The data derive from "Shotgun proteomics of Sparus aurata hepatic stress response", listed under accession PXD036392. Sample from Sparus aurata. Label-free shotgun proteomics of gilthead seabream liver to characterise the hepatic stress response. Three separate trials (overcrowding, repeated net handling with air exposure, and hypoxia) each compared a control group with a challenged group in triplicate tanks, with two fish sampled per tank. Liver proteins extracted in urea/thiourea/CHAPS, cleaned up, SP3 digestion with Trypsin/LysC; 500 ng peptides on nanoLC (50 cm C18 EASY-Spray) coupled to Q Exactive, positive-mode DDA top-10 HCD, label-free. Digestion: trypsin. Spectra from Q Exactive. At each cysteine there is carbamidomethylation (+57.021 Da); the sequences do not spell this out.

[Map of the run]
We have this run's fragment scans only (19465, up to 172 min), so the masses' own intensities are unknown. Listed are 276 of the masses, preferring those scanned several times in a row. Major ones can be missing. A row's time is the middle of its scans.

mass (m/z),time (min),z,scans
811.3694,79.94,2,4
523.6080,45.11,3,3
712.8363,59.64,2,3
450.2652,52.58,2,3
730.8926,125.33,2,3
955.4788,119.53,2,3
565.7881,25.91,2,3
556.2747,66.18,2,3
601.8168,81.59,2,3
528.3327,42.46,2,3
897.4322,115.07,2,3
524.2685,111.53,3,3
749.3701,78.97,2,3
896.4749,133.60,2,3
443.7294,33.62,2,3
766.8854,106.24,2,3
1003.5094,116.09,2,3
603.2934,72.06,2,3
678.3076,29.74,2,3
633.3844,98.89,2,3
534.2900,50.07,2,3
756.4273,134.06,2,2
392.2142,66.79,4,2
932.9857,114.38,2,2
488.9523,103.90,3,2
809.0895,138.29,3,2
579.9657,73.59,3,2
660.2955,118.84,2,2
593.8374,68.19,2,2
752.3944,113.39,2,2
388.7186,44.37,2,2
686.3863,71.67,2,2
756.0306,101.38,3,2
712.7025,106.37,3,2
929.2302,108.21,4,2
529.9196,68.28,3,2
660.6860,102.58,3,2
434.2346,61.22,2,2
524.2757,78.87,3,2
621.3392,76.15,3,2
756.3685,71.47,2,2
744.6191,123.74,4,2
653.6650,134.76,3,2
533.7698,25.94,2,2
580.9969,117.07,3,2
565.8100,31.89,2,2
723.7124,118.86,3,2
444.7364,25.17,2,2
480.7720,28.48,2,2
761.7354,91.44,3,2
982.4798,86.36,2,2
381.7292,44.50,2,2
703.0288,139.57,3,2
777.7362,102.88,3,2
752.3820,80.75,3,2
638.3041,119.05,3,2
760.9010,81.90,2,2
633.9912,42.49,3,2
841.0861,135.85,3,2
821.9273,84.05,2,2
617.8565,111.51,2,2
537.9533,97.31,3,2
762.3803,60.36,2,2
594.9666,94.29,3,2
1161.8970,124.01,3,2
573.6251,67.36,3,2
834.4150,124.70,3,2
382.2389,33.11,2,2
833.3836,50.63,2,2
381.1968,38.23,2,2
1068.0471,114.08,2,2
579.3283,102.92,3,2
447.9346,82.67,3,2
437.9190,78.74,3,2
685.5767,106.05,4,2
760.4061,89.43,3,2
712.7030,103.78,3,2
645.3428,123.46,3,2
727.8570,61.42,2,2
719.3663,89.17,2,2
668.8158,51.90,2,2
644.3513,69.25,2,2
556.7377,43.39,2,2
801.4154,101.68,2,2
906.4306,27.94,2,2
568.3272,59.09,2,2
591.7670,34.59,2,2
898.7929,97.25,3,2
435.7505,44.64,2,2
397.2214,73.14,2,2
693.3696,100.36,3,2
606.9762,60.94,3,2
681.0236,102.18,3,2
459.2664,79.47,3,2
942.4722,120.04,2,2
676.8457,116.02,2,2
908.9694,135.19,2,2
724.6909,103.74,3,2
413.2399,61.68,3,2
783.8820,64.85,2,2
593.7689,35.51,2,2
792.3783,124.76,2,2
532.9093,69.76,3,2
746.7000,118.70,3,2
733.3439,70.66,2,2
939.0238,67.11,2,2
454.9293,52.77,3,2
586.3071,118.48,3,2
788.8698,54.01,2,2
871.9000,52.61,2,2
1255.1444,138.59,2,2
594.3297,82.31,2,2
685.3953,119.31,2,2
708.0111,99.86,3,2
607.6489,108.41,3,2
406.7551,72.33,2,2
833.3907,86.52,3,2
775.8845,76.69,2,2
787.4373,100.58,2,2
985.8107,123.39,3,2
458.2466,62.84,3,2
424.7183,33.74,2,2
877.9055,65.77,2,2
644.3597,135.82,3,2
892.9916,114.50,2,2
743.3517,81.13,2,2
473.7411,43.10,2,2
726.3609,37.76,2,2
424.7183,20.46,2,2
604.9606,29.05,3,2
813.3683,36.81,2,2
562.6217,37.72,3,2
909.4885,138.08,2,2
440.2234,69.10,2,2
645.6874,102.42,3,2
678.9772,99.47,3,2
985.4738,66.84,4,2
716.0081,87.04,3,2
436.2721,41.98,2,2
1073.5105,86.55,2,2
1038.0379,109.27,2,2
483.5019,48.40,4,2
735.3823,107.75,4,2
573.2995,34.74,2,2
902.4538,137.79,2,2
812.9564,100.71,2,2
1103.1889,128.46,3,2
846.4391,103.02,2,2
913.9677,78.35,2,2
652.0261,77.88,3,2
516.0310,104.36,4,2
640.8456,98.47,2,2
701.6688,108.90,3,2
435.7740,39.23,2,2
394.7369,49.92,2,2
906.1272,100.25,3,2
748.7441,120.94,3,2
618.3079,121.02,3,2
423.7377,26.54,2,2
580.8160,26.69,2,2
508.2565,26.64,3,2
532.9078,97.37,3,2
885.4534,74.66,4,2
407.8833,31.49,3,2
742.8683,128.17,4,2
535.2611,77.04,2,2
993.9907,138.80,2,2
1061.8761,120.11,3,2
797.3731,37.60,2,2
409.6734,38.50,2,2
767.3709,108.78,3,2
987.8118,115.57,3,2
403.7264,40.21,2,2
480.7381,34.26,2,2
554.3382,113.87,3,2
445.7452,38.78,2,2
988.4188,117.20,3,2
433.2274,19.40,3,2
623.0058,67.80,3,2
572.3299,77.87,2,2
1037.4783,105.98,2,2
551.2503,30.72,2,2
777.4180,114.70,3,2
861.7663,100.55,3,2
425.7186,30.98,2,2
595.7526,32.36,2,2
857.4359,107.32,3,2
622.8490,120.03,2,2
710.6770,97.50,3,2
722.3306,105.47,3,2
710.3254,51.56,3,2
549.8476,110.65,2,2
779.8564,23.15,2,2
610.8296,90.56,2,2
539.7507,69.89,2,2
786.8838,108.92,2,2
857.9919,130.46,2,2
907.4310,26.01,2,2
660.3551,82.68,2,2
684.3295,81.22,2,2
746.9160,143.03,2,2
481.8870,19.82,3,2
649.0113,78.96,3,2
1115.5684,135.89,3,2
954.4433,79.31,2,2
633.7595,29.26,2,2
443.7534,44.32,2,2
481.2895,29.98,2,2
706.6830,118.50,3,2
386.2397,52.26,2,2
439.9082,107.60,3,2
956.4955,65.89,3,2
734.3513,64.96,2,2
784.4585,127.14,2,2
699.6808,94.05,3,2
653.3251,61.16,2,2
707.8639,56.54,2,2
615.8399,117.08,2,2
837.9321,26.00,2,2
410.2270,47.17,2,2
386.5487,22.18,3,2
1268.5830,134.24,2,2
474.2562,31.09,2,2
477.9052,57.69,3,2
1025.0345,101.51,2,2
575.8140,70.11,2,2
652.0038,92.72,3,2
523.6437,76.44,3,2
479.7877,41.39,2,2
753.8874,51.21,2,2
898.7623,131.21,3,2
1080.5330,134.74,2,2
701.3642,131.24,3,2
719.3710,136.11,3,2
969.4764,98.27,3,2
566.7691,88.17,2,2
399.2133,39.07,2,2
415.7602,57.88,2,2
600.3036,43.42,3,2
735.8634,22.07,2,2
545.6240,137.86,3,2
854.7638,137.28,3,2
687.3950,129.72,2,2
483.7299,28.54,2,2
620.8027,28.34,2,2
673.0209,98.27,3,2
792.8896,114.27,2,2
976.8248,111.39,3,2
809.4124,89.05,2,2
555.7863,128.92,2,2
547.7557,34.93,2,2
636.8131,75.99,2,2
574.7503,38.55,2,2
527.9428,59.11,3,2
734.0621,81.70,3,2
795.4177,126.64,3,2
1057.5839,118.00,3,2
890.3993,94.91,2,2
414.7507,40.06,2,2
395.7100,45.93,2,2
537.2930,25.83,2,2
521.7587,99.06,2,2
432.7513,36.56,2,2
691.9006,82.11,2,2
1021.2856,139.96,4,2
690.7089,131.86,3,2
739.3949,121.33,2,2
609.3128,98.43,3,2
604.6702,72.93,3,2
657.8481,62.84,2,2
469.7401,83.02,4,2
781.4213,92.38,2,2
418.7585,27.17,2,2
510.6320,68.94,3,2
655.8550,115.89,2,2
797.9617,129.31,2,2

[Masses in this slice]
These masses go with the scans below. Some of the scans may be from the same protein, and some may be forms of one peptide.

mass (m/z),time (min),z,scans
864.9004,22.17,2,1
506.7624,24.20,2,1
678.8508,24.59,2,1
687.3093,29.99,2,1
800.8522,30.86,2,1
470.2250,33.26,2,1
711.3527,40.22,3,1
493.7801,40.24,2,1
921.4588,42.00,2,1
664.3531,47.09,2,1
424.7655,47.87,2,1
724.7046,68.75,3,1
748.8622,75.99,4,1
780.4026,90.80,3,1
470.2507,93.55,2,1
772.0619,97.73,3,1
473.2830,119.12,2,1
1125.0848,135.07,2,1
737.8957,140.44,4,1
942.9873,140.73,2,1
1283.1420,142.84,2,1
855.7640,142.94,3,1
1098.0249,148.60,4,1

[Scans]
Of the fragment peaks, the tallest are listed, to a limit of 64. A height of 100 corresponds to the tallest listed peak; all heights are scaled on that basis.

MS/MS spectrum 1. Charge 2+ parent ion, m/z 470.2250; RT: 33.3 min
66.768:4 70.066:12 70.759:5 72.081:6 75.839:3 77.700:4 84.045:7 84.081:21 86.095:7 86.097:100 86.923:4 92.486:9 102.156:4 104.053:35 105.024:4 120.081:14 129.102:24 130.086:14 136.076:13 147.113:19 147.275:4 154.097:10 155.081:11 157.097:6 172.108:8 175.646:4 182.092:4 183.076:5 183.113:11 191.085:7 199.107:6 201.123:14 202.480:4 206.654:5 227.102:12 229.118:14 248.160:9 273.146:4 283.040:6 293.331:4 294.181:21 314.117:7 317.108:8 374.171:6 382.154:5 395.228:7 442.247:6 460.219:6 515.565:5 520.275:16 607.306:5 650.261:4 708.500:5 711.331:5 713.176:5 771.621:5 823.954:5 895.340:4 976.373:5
Putative IDs:
1. LDSNDFTK	high
Peak labels: Imm-K-NH3 (84.08), Imm-L/I (86.10), Imm-F (120.08), y1-H2O (129.10), y1-NH3 (130.09), y1 (147.11), a2 (201.12), b2 (229.12), y2 (248.16), DSN internal (317.11), y3 (395.23), y6 (711.33)

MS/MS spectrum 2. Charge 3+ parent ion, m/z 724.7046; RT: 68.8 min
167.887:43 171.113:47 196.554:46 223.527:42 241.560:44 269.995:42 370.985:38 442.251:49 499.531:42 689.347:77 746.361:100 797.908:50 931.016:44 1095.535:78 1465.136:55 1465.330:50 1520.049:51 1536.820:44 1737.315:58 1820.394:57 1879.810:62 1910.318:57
Putative IDs:
1. VAVEERDPAGAFALGPSSSPSK	low
Peak labels: b2 (171.11), y7 (689.35), y8 (746.36), b11 (1095.54)

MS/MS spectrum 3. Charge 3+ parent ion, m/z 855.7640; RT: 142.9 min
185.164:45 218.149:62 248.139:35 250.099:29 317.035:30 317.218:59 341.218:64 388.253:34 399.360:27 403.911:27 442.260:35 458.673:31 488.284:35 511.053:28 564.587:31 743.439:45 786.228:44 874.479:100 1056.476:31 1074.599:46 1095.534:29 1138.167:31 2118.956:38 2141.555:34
Putative IDs:
1. VLQFMGTSTFSEYTVMNQIAVAK	high
Peak labels: a2 (185.16), y2 (218.15), y3 (317.22), b3 (341.22), y4 (388.25), b4 (488.28), y7 (743.44), y8 (874.48), y10 (1074.60)

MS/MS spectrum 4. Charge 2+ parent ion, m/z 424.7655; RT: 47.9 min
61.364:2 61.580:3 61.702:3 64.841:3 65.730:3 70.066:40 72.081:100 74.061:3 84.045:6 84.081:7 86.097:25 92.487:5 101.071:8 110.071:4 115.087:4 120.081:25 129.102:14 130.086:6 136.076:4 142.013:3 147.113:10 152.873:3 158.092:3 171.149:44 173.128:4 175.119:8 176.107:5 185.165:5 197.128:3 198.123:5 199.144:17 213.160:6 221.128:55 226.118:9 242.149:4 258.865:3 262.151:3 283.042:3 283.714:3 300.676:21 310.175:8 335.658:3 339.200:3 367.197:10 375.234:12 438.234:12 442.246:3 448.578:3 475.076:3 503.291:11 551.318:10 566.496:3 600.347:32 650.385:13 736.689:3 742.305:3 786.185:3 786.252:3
Putative IDs:
1. VVVLAGYK	very high
Peak labels: Imm-V (72.08), Imm-K-NH3 (84.08), Imm-L/I (86.10), y1-H2O (129.10), y1-NH3 (130.09), Imm-Y (136.08), y1 (147.11), a2 (171.15), VL-CO internal (185.17), b2 (199.14), VL internal (213.16), LAG internal (242.15), y2 (310.18), y3 (367.20), y7^2 (375.23), y4 (438.23), y5 (551.32), y6 (650.39)

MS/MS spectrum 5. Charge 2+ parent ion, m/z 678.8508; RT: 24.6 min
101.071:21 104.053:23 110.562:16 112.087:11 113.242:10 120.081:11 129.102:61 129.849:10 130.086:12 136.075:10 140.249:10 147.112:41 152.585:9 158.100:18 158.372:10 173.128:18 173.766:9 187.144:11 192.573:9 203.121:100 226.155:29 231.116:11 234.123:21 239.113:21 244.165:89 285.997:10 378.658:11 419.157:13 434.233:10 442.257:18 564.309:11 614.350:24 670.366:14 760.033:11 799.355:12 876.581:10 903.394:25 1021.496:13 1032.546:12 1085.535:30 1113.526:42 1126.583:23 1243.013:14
Putative IDs:
1. MVADDSRQPLPK	high
Peak labels: Imm-Q (101.07), Imm-M (104.05), Imm-R-NH3 (112.09), y1-H2O (129.10), y1-NH3 (130.09), y1 (147.11), a2 (203.12), y2-H2O (226.16), b2 (231.12), y2 (244.17), b8 (903.39), a10 (1085.54), b10 (1113.53), y10 (1126.58)

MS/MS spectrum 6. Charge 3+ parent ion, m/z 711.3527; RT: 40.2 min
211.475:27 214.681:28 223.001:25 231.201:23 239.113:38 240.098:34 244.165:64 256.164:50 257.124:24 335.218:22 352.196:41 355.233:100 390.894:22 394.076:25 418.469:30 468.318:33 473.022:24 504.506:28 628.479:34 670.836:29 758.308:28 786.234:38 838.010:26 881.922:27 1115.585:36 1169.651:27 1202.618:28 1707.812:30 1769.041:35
Putative IDs:
1. QQIPDPNHSQTLNQEVQR	low
Peak labels: b2-H2O (239.11), b2-NH3 (240.10), b2 (257.12), b3-H2O (352.20), y15^2 (881.92), y9 (1115.59), y10 (1202.62)

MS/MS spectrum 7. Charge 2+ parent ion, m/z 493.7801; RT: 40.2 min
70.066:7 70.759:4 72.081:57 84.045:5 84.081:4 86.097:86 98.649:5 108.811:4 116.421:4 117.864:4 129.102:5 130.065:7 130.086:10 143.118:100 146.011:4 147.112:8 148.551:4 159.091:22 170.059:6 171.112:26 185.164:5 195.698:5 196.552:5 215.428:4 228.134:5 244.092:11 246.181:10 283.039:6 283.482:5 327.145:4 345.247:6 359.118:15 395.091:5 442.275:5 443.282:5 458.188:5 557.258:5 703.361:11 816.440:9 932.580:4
Putative IDs:
1. AVINEDVVK	very high
Peak labels: Imm-V (72.08), Imm-E-H2O (84.05), Imm-K-NH3 (84.08), Imm-L/I (86.10), y1-H2O (129.10), y1-NH3 (130.09), a2 (143.12), y1 (147.11), b2 (171.11), IN internal (228.13), NE internal (244.09), y2 (246.18), y3 (345.25), NED internal (359.12), NEDV internal (458.19), y6 (703.36), y7 (816.44)

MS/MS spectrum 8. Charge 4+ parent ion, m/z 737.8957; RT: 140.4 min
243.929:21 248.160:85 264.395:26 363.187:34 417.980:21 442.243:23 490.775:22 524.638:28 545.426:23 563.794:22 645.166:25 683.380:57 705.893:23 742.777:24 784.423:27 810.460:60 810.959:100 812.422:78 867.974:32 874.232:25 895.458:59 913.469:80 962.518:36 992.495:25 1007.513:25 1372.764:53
Putative IDs:
1. NIREAVETITSDPLYYRPVAIALDTK	high
Peak labels: y2 (248.16), y3 (363.19), b6 (683.38), y14^2 (810.46), y14^2+i (810.96), b7 (812.42), y15^2 (867.97), b8-H2O (895.46), b8 (913.47)

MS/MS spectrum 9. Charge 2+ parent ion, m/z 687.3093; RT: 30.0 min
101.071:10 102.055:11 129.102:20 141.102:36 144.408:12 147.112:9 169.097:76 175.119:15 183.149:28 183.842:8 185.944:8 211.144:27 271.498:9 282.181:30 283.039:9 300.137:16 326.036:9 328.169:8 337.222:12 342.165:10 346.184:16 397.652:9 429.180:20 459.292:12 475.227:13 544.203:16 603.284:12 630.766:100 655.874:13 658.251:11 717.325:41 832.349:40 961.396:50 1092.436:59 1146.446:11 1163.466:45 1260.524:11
Putative IDs:
1. LPAMEDNQEGNR	very high
Peak labels: Imm-Q (101.07), Imm-E (102.06), PA-CO internal (141.10), PA internal (169.10), y1 (175.12), a2 (183.15), b2 (211.14), b3 (282.18), PAM internal (300.14), y3 (346.18), PAME internal (429.18), y4 (475.23), PAMED internal (544.20), y5 (603.28), y11^2 (630.77), PAMEDN internal (658.25), y6 (717.33), y7 (832.35), y8 (961.40), y9 (1092.44), y10-NH3 (1146.45), y10 (1163.47), y11 (1260.52)

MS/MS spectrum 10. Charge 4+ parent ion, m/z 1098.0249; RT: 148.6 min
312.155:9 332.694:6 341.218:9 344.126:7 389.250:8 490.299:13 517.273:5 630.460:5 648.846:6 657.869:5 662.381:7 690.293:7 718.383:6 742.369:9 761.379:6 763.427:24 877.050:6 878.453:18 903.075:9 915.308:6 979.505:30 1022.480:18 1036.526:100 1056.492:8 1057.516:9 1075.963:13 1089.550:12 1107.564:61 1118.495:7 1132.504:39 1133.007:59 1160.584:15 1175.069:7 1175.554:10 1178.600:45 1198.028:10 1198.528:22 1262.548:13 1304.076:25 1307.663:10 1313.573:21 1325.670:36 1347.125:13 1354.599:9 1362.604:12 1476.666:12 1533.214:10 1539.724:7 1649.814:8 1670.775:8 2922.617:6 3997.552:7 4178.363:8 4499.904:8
Putative IDs:
1. KQNLEESEVTNSYFHDDNLMETVLNLFAAGTDTTATTLR	high
Peak labels: LNL internal (341.22), y3 (389.25), y4 (490.30), y6 (662.38), b6 (742.37), y7 (763.43), y8 (878.45), y9 (979.51), y10 (1036.53), b9 (1057.52), b18^2 (1075.96), y11-H2O (1089.55), y11 (1107.56), b19^2 (1132.50), b19^2+i (1133.01), y12-H2O (1160.58), y12 (1178.60), b20^2 (1198.03), b20^2+i (1198.53), b21^2 (1262.55), b22-H2O^2 (1304.08), y13-H2O (1307.66), y13 (1325.67), b23^2 (1362.60)

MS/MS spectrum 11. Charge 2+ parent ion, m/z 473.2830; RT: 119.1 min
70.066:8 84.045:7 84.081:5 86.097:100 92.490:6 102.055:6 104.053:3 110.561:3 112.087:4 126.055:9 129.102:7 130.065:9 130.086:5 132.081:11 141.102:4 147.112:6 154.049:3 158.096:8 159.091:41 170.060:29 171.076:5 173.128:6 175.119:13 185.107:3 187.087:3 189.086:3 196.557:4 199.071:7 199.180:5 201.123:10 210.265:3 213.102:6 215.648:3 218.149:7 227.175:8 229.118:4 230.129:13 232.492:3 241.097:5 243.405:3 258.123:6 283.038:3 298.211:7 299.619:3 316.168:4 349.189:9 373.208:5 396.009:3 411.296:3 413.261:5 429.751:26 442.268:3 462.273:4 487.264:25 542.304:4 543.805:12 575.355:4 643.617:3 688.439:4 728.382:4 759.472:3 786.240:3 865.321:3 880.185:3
Putative IDs:
1. WALLLMAK	very high
Peak labels: Imm-K-NH3 (84.08), Imm-L/I (86.10), Imm-M (104.05), y1-H2O (129.10), y1-NH3 (130.09), y1 (147.11), Imm-W (159.09), LL-CO internal (199.18), y2-NH3 (201.12), y2 (218.15), LL internal (227.18), a2 (230.13), b2 (258.12), ALL internal (298.21), LMA internal (316.17), y3 (349.19), ALLL internal (411.30), y4 (462.27), y5 (575.36), y6 (688.44), y7 (759.47)

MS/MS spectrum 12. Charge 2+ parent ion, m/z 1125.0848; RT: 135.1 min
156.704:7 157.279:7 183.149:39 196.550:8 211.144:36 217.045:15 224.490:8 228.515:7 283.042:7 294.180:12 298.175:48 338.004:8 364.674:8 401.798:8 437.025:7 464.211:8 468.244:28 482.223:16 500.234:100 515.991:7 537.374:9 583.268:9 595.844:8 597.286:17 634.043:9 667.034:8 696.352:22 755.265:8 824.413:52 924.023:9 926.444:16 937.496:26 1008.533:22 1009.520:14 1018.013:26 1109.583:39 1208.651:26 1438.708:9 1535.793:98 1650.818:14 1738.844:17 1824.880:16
Putative IDs:
1. LTPLSSDPTEVTAIGAVESSFK	very high
Peak labels: PL-CO internal (183.15), PL internal (211.14), y2 (294.18), PLS internal (298.18), y4 (468.24), PLSSD internal (500.23), y5 (597.29), y6 (696.35), y8 (824.41), y9 (937.50), y10 (1008.53), y20^2 (1018.01), y11 (1109.58), y12 (1208.65), y15 (1535.79), y16 (1650.82), y18 (1824.88)

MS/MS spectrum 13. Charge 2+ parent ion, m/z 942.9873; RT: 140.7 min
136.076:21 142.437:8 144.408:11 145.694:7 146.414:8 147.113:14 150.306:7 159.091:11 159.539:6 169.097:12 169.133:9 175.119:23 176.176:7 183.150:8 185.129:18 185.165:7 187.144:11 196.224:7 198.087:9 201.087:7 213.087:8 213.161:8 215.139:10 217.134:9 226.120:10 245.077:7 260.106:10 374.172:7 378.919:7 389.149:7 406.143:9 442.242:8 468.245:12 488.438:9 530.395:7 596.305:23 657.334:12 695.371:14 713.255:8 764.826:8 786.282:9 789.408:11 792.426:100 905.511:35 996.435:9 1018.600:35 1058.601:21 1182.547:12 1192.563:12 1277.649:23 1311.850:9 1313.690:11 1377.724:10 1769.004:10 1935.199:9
Putative IDs:
1. LAMQEFM(+15.99)ILPVGASSFK	moderate
2. LAM(+15.99)QEFMILPVGASSFK	very low
The doubt is over which residue is modified.
Peak labels, taking the likeliest candidate: y1 (147.11), b2 (185.13), MQE internal (389.15), y4 (468.25), y6 (596.31), y7 (695.37), y8 (792.43), y9 (905.51), y10 (1018.60)

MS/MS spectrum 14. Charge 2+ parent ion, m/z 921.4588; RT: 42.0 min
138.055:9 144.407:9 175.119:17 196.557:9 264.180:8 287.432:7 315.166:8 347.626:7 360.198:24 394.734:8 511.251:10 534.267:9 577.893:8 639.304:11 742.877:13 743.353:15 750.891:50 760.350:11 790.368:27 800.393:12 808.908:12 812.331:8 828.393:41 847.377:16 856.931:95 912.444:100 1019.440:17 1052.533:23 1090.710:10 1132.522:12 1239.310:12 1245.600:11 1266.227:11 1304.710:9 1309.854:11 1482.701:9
Putative IDs:
1. EPDRVLIGGDETAEGQR	high
Peak labels: y1 (175.12), y3 (360.20), y14^2 (750.89), y7 (790.37), y16^2 (856.93), parent-H2O^2 (912.44), y10 (1019.44), b10 (1052.53), y11 (1132.52), y12 (1245.60), b14 (1482.70)

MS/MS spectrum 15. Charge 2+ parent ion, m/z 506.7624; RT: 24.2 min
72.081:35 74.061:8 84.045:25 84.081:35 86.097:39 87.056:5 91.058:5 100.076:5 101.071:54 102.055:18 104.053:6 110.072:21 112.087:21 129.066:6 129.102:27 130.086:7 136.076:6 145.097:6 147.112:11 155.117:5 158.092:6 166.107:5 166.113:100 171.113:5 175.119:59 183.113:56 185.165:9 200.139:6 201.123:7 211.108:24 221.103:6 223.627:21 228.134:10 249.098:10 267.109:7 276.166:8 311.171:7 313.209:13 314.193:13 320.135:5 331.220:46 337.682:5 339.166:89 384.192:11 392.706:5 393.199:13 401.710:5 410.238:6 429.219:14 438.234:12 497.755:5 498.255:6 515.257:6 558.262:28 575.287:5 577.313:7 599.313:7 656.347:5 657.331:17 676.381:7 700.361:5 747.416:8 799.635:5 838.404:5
Putative IDs:
1. (-17.03)-QVQVEDRR	very high
Peak labels: Imm-V (72.08), a1 (84.05), Imm-Q (101.07), Imm-E (102.06), Imm-R-NH3 (112.09), y1-NH3 (158.09), y1 (175.12), a2 (183.11), VQ-CO internal (200.14), b2 (211.11), VQ internal (228.13), a3 (311.17), y2-H2O (313.21), y2-NH3 (314.19), y2 (331.22), y5^2 (337.68), b3 (339.17), y6-H2O^2 (392.71), y6-NH3^2 (393.20), y6^2 (401.71), a4 (410.24), y3-NH3 (429.22), b4 (438.23), parent-H2O^2 (497.76), parent-H2O^2+i (498.26), y4-NH3 (558.26), y4 (575.29), y5-H2O (656.35), y5-NH3 (657.33), b7 (838.40)

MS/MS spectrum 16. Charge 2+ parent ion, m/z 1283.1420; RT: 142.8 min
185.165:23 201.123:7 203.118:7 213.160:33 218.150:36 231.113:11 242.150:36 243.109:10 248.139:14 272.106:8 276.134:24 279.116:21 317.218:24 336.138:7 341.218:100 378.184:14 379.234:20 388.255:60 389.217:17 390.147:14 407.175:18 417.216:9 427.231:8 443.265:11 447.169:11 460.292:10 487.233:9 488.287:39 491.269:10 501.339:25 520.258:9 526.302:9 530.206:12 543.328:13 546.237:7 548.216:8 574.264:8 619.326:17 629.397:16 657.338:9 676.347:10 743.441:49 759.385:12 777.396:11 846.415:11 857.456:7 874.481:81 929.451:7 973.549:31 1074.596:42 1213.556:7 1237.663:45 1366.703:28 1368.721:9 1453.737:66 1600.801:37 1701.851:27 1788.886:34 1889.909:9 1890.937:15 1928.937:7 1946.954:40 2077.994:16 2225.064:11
The same neutral mass as scan 3, at another charge and at about the same time. Recurring here: scan 3's b3, b4, y2, y3, y4, y7, y8 and y10.
Putative IDs:
1. VLQFMGTSTFSEYTVMNQIAVAK	very high
Peak labels: a2 (185.17), y2-NH3 (201.12), b2 (213.16), y2 (218.15), LQ internal (242.15), NQ internal (243.11), QF-CO internal (248.14), QF internal (276.13), FM internal (279.12), y3 (317.22), FMG internal (336.14), b3 (341.22), y4 (388.26), LQF internal (389.22), QFM internal (407.18), NQIA internal (427.23), a4 (460.29), MNQI internal (487.23), b4 (488.29), y5 (501.34), LQFM internal (520.26), b5 (619.33), y6 (629.40), b6 (676.35), y7 (743.44), b7-H2O (759.39), b7 (777.40), b8-H2O (846.42), y8-NH3 (857.46), y8 (874.48), y9 (973.55), y10 (1074.60), y11 (1237.66), y12 (1366.70), y13 (1453.74), y14 (1600.80), y15 (1701.85), y16 (1788.89), y18-H2O (1928.94), y18 (1946.95), y19 (2077.99), y20 (2225.06)

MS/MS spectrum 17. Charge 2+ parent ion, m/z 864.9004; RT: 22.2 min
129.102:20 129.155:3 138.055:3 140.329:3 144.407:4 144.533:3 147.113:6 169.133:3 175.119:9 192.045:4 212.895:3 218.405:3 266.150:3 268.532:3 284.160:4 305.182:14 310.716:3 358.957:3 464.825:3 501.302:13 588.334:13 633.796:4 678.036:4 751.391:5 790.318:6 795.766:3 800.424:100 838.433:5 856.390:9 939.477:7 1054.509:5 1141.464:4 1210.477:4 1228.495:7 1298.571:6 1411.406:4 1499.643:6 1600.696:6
Putative IDs:
1. KTSNEDDTSYSPVSAK	very high
Peak labels: y1-H2O (129.10), y1 (147.11), SPV-H2O internal (266.15), SPV internal (284.16), y3 (305.18), y5 (501.30), y6 (588.33), y7 (751.39), b7 (790.32), y8 (838.43), parent-NH3^2 (856.39), y9 (939.48), y10 (1054.51), b10 (1141.46), b11-H2O (1210.48), b11 (1228.50), y12 (1298.57), y14 (1499.64), y15 (1600.70)

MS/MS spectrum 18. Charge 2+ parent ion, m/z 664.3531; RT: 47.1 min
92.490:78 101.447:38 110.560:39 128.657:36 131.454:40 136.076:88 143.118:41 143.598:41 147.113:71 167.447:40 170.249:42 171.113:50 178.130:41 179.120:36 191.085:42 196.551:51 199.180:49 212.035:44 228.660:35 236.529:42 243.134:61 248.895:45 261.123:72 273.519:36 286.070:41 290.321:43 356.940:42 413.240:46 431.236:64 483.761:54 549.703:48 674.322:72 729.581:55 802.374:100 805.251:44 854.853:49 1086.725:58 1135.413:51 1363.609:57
Putative IDs:
1. AVLEIQNEGAAGR	high
Peak labels: a2 (143.12), b2 (171.11), b4 (413.24), y5 (431.24), y7 (674.32), y8 (802.37)

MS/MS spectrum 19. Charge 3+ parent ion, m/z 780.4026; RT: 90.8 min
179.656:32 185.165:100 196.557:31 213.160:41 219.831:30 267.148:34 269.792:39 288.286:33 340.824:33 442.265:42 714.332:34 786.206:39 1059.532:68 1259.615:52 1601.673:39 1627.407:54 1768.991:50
Putative IDs:
1. IVGVDPEGSILAEPDEINKTDK	low
Peak labels: a2 (185.17), b2 (213.16), y9 (1059.53), y11 (1259.62)

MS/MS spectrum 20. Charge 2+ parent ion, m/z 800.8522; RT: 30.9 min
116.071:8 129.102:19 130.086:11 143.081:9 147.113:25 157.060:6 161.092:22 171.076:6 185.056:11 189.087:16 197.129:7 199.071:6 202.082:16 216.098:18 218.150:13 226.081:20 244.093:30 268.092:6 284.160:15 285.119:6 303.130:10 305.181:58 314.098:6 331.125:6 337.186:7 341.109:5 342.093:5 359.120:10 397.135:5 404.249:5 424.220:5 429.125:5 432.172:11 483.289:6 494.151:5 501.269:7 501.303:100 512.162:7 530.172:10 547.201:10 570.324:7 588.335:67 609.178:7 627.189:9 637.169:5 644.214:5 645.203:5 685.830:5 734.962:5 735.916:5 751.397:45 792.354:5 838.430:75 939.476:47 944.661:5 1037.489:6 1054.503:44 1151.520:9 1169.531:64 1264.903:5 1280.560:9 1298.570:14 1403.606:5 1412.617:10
Relative to scan 17, the neutral mass is about 128.10 Da lighter. Shared peaks include scan 17's y3, y5, y6, y7, y8, y9, y10 and y12.
Putative IDs:
1. TSNEDDTSYSPVSAK	very high
Peak labels: y1-H2O (129.10), y1-NH3 (130.09), y1 (147.11), a2 (161.09), b2-H2O (171.08), b2 (189.09), PV internal (197.13), SN internal (202.08), NE-CO internal (216.10), y2 (218.15), NE-H2O internal (226.08), NE internal (244.09), SPV internal (284.16), b3-H2O (285.12), b3 (303.13), y3 (305.18), SNE internal (331.13), NED-H2O internal (341.11), NED internal (359.12), y4 (404.25), b4 (432.17), y5-H2O (483.29), y5 (501.30), b5-NH3 (530.17), b5 (547.20), y6-H2O (570.32), y6 (588.34), b6-H2O (644.21), b6-NH3 (645.20), y7 (751.40), y8 (838.43), y9 (939.48), y10 (1054.50), y11-H2O (1151.52), y11 (1169.53), y12-H2O (1280.56), y12 (1298.57), y13 (1412.62)

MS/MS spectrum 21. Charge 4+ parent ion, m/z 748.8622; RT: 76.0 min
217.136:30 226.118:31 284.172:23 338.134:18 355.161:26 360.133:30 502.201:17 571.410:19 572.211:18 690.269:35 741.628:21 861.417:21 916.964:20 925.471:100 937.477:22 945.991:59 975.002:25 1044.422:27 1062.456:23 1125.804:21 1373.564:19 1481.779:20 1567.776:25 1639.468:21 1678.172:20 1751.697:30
Putative IDs:
1. AQCLGCPQEVPDNSEDLRGPLTASIHK	low
Peak labels: y2 (284.17), PQE internal (355.16), b3 (360.13), b6 (690.27), y17-NH3^2 (916.96), y17^2 (925.47), y18^2 (975.00), b9 (1044.42)

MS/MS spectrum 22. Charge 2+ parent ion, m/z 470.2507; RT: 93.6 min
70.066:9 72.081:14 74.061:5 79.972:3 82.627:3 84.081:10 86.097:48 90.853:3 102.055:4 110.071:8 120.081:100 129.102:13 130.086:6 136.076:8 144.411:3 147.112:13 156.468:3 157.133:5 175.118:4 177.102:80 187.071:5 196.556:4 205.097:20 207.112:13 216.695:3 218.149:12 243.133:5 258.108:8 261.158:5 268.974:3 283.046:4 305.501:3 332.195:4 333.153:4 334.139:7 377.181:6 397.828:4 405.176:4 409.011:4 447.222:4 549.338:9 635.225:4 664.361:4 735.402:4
Putative IDs:
1. GFADAFLAK	very high
Peak labels: Imm-K-NH3 (84.08), Imm-L/I (86.10), Imm-F (120.08), y1-H2O (129.10), y1-NH3 (130.09), y1 (147.11), a2 (177.10), AD internal (187.07), b2 (205.10), y2 (218.15), ADA internal (258.11), FL internal (261.16), AFL internal (332.20), FAD internal (334.14), FADA internal (405.18), DAFL internal (447.22), y5 (549.34), y6 (664.36), y7 (735.40)

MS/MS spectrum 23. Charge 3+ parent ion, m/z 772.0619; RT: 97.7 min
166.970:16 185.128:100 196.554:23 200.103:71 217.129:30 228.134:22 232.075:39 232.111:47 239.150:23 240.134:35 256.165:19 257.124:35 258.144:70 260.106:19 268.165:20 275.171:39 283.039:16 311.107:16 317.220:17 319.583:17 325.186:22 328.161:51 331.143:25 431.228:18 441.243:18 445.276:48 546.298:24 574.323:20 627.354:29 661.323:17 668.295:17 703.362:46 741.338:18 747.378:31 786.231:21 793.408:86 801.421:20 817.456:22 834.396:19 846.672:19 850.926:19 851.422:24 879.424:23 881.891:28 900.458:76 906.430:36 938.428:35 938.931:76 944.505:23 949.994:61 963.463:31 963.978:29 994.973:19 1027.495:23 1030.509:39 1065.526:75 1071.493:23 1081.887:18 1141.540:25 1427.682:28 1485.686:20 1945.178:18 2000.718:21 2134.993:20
Putative IDs:
1. ALACVVDIRDEQQIEEAVQK	very high
Peak labels: b2 (185.13), b3 (256.17), y2-NH3 (258.14), y2 (275.17), ACV internal (331.14), y4 (445.28), y5 (574.32), y6 (703.36), y13^2 (793.41), y14^2 (850.93), y14^2+i (851.42), y15^2 (900.46), y8 (944.51), y16^2 (949.99), y18^2 (1065.53)

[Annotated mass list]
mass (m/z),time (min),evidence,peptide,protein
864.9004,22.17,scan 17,KTSNEDDTSYSPVSAK,a variant or close relative of Lysosome membrane protein 2-like (A0A671V3F1)
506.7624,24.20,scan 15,(-17.03)-QVQVEDRR,Uncharacterized protein (A0A671X3S2)
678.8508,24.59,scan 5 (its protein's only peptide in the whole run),MVADDSRQPLPK,lratb.1 (rests on one peptide)
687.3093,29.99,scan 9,LPAMEDNQEGNR,CBS
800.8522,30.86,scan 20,TSNEDDTSYSPVSAK,Lysosome membrane protein 2-like (A0A671V3F1)
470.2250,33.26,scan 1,LDSNDFTK,HSDL2
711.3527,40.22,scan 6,QQIPDPNHSQTLNQEVQR (uncertain),"cgn, if the peptide is right"
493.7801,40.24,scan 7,AVINEDVVK,HSDL2
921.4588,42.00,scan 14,EPDRVLIGGDETAEGQR,UGDH
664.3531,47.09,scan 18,AVLEIQNEGAAGR,LMF1
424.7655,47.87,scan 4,VVVLAGYK,Uncharacterized protein (A0A671X3S2)
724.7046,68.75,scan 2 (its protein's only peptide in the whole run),VAVEERDPAGAFALGPSSSPSK (uncertain),"GAPVD1, if the peptide is right (rests on one peptide)"
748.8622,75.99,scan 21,AQCLGCPQEVPDNSEDLRGPLTASIHK (uncertain),"kng1, if the peptide is right"
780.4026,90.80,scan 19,IVGVDPEGSILAEPDEINKTDK (uncertain),"CBS, if the peptide is right"
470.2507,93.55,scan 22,GFADAFLAK,Uncharacterized protein (A0A671X3S2)
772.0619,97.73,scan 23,ALACVVDIRDEQQIEEAVQK,HSDL2
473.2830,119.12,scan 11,WALLLMAK,Uncharacterized protein (A0A671X3S2)
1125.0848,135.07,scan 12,LTPLSSDPTEVTAIGAVESSFK,PKLR
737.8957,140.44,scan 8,NIREAVETITSDPLYYRPVAIALDTK,PKLR
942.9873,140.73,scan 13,LAMQEFM(+15.99)ILPVGASSFK (site uncertain),ENO1
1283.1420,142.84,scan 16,VLQFMGTSTFSEYTVMNQIAVAK,Alcohol dehydrogenase 1 (A0A671WN04)
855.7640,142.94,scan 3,VLQFMGTSTFSEYTVMNQIAVAK,Alcohol dehydrogenase 1 (A0A671WN04)
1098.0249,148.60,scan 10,KQNLEESEVTNSYFHDDNLMETVLNLFAAGTDTTATTLR,Uncharacterized protein (A0A671X3S2)

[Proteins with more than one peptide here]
- Scans 1, 7 and 23: 3 peptides of Hydroxysteroid dehydrogenase-like protein 2 (HSDL2, A0A671W370). These scans cover residues 89-108, 340-348 and 392-399 of its 440 residues.
- Scans 4, 10, 11, 15 and 22: 5 peptides of Uncharacterized protein (LOC115574503, A0A671X3S2). These scans cover residues 89-96, 276-331 and 351-358 of its 507 residues.
- Scans 8 and 12: 2 peptides of Pyruvate kinase (PKLR, A0A671X2A5). These scans cover residues 137-162 and 449-470 of its 579 residues.
- Scans 17 and 20: 2 peptides of Lysosome membrane protein 2-like (LOC115592573, A0A671V3F1) or of its close relatives.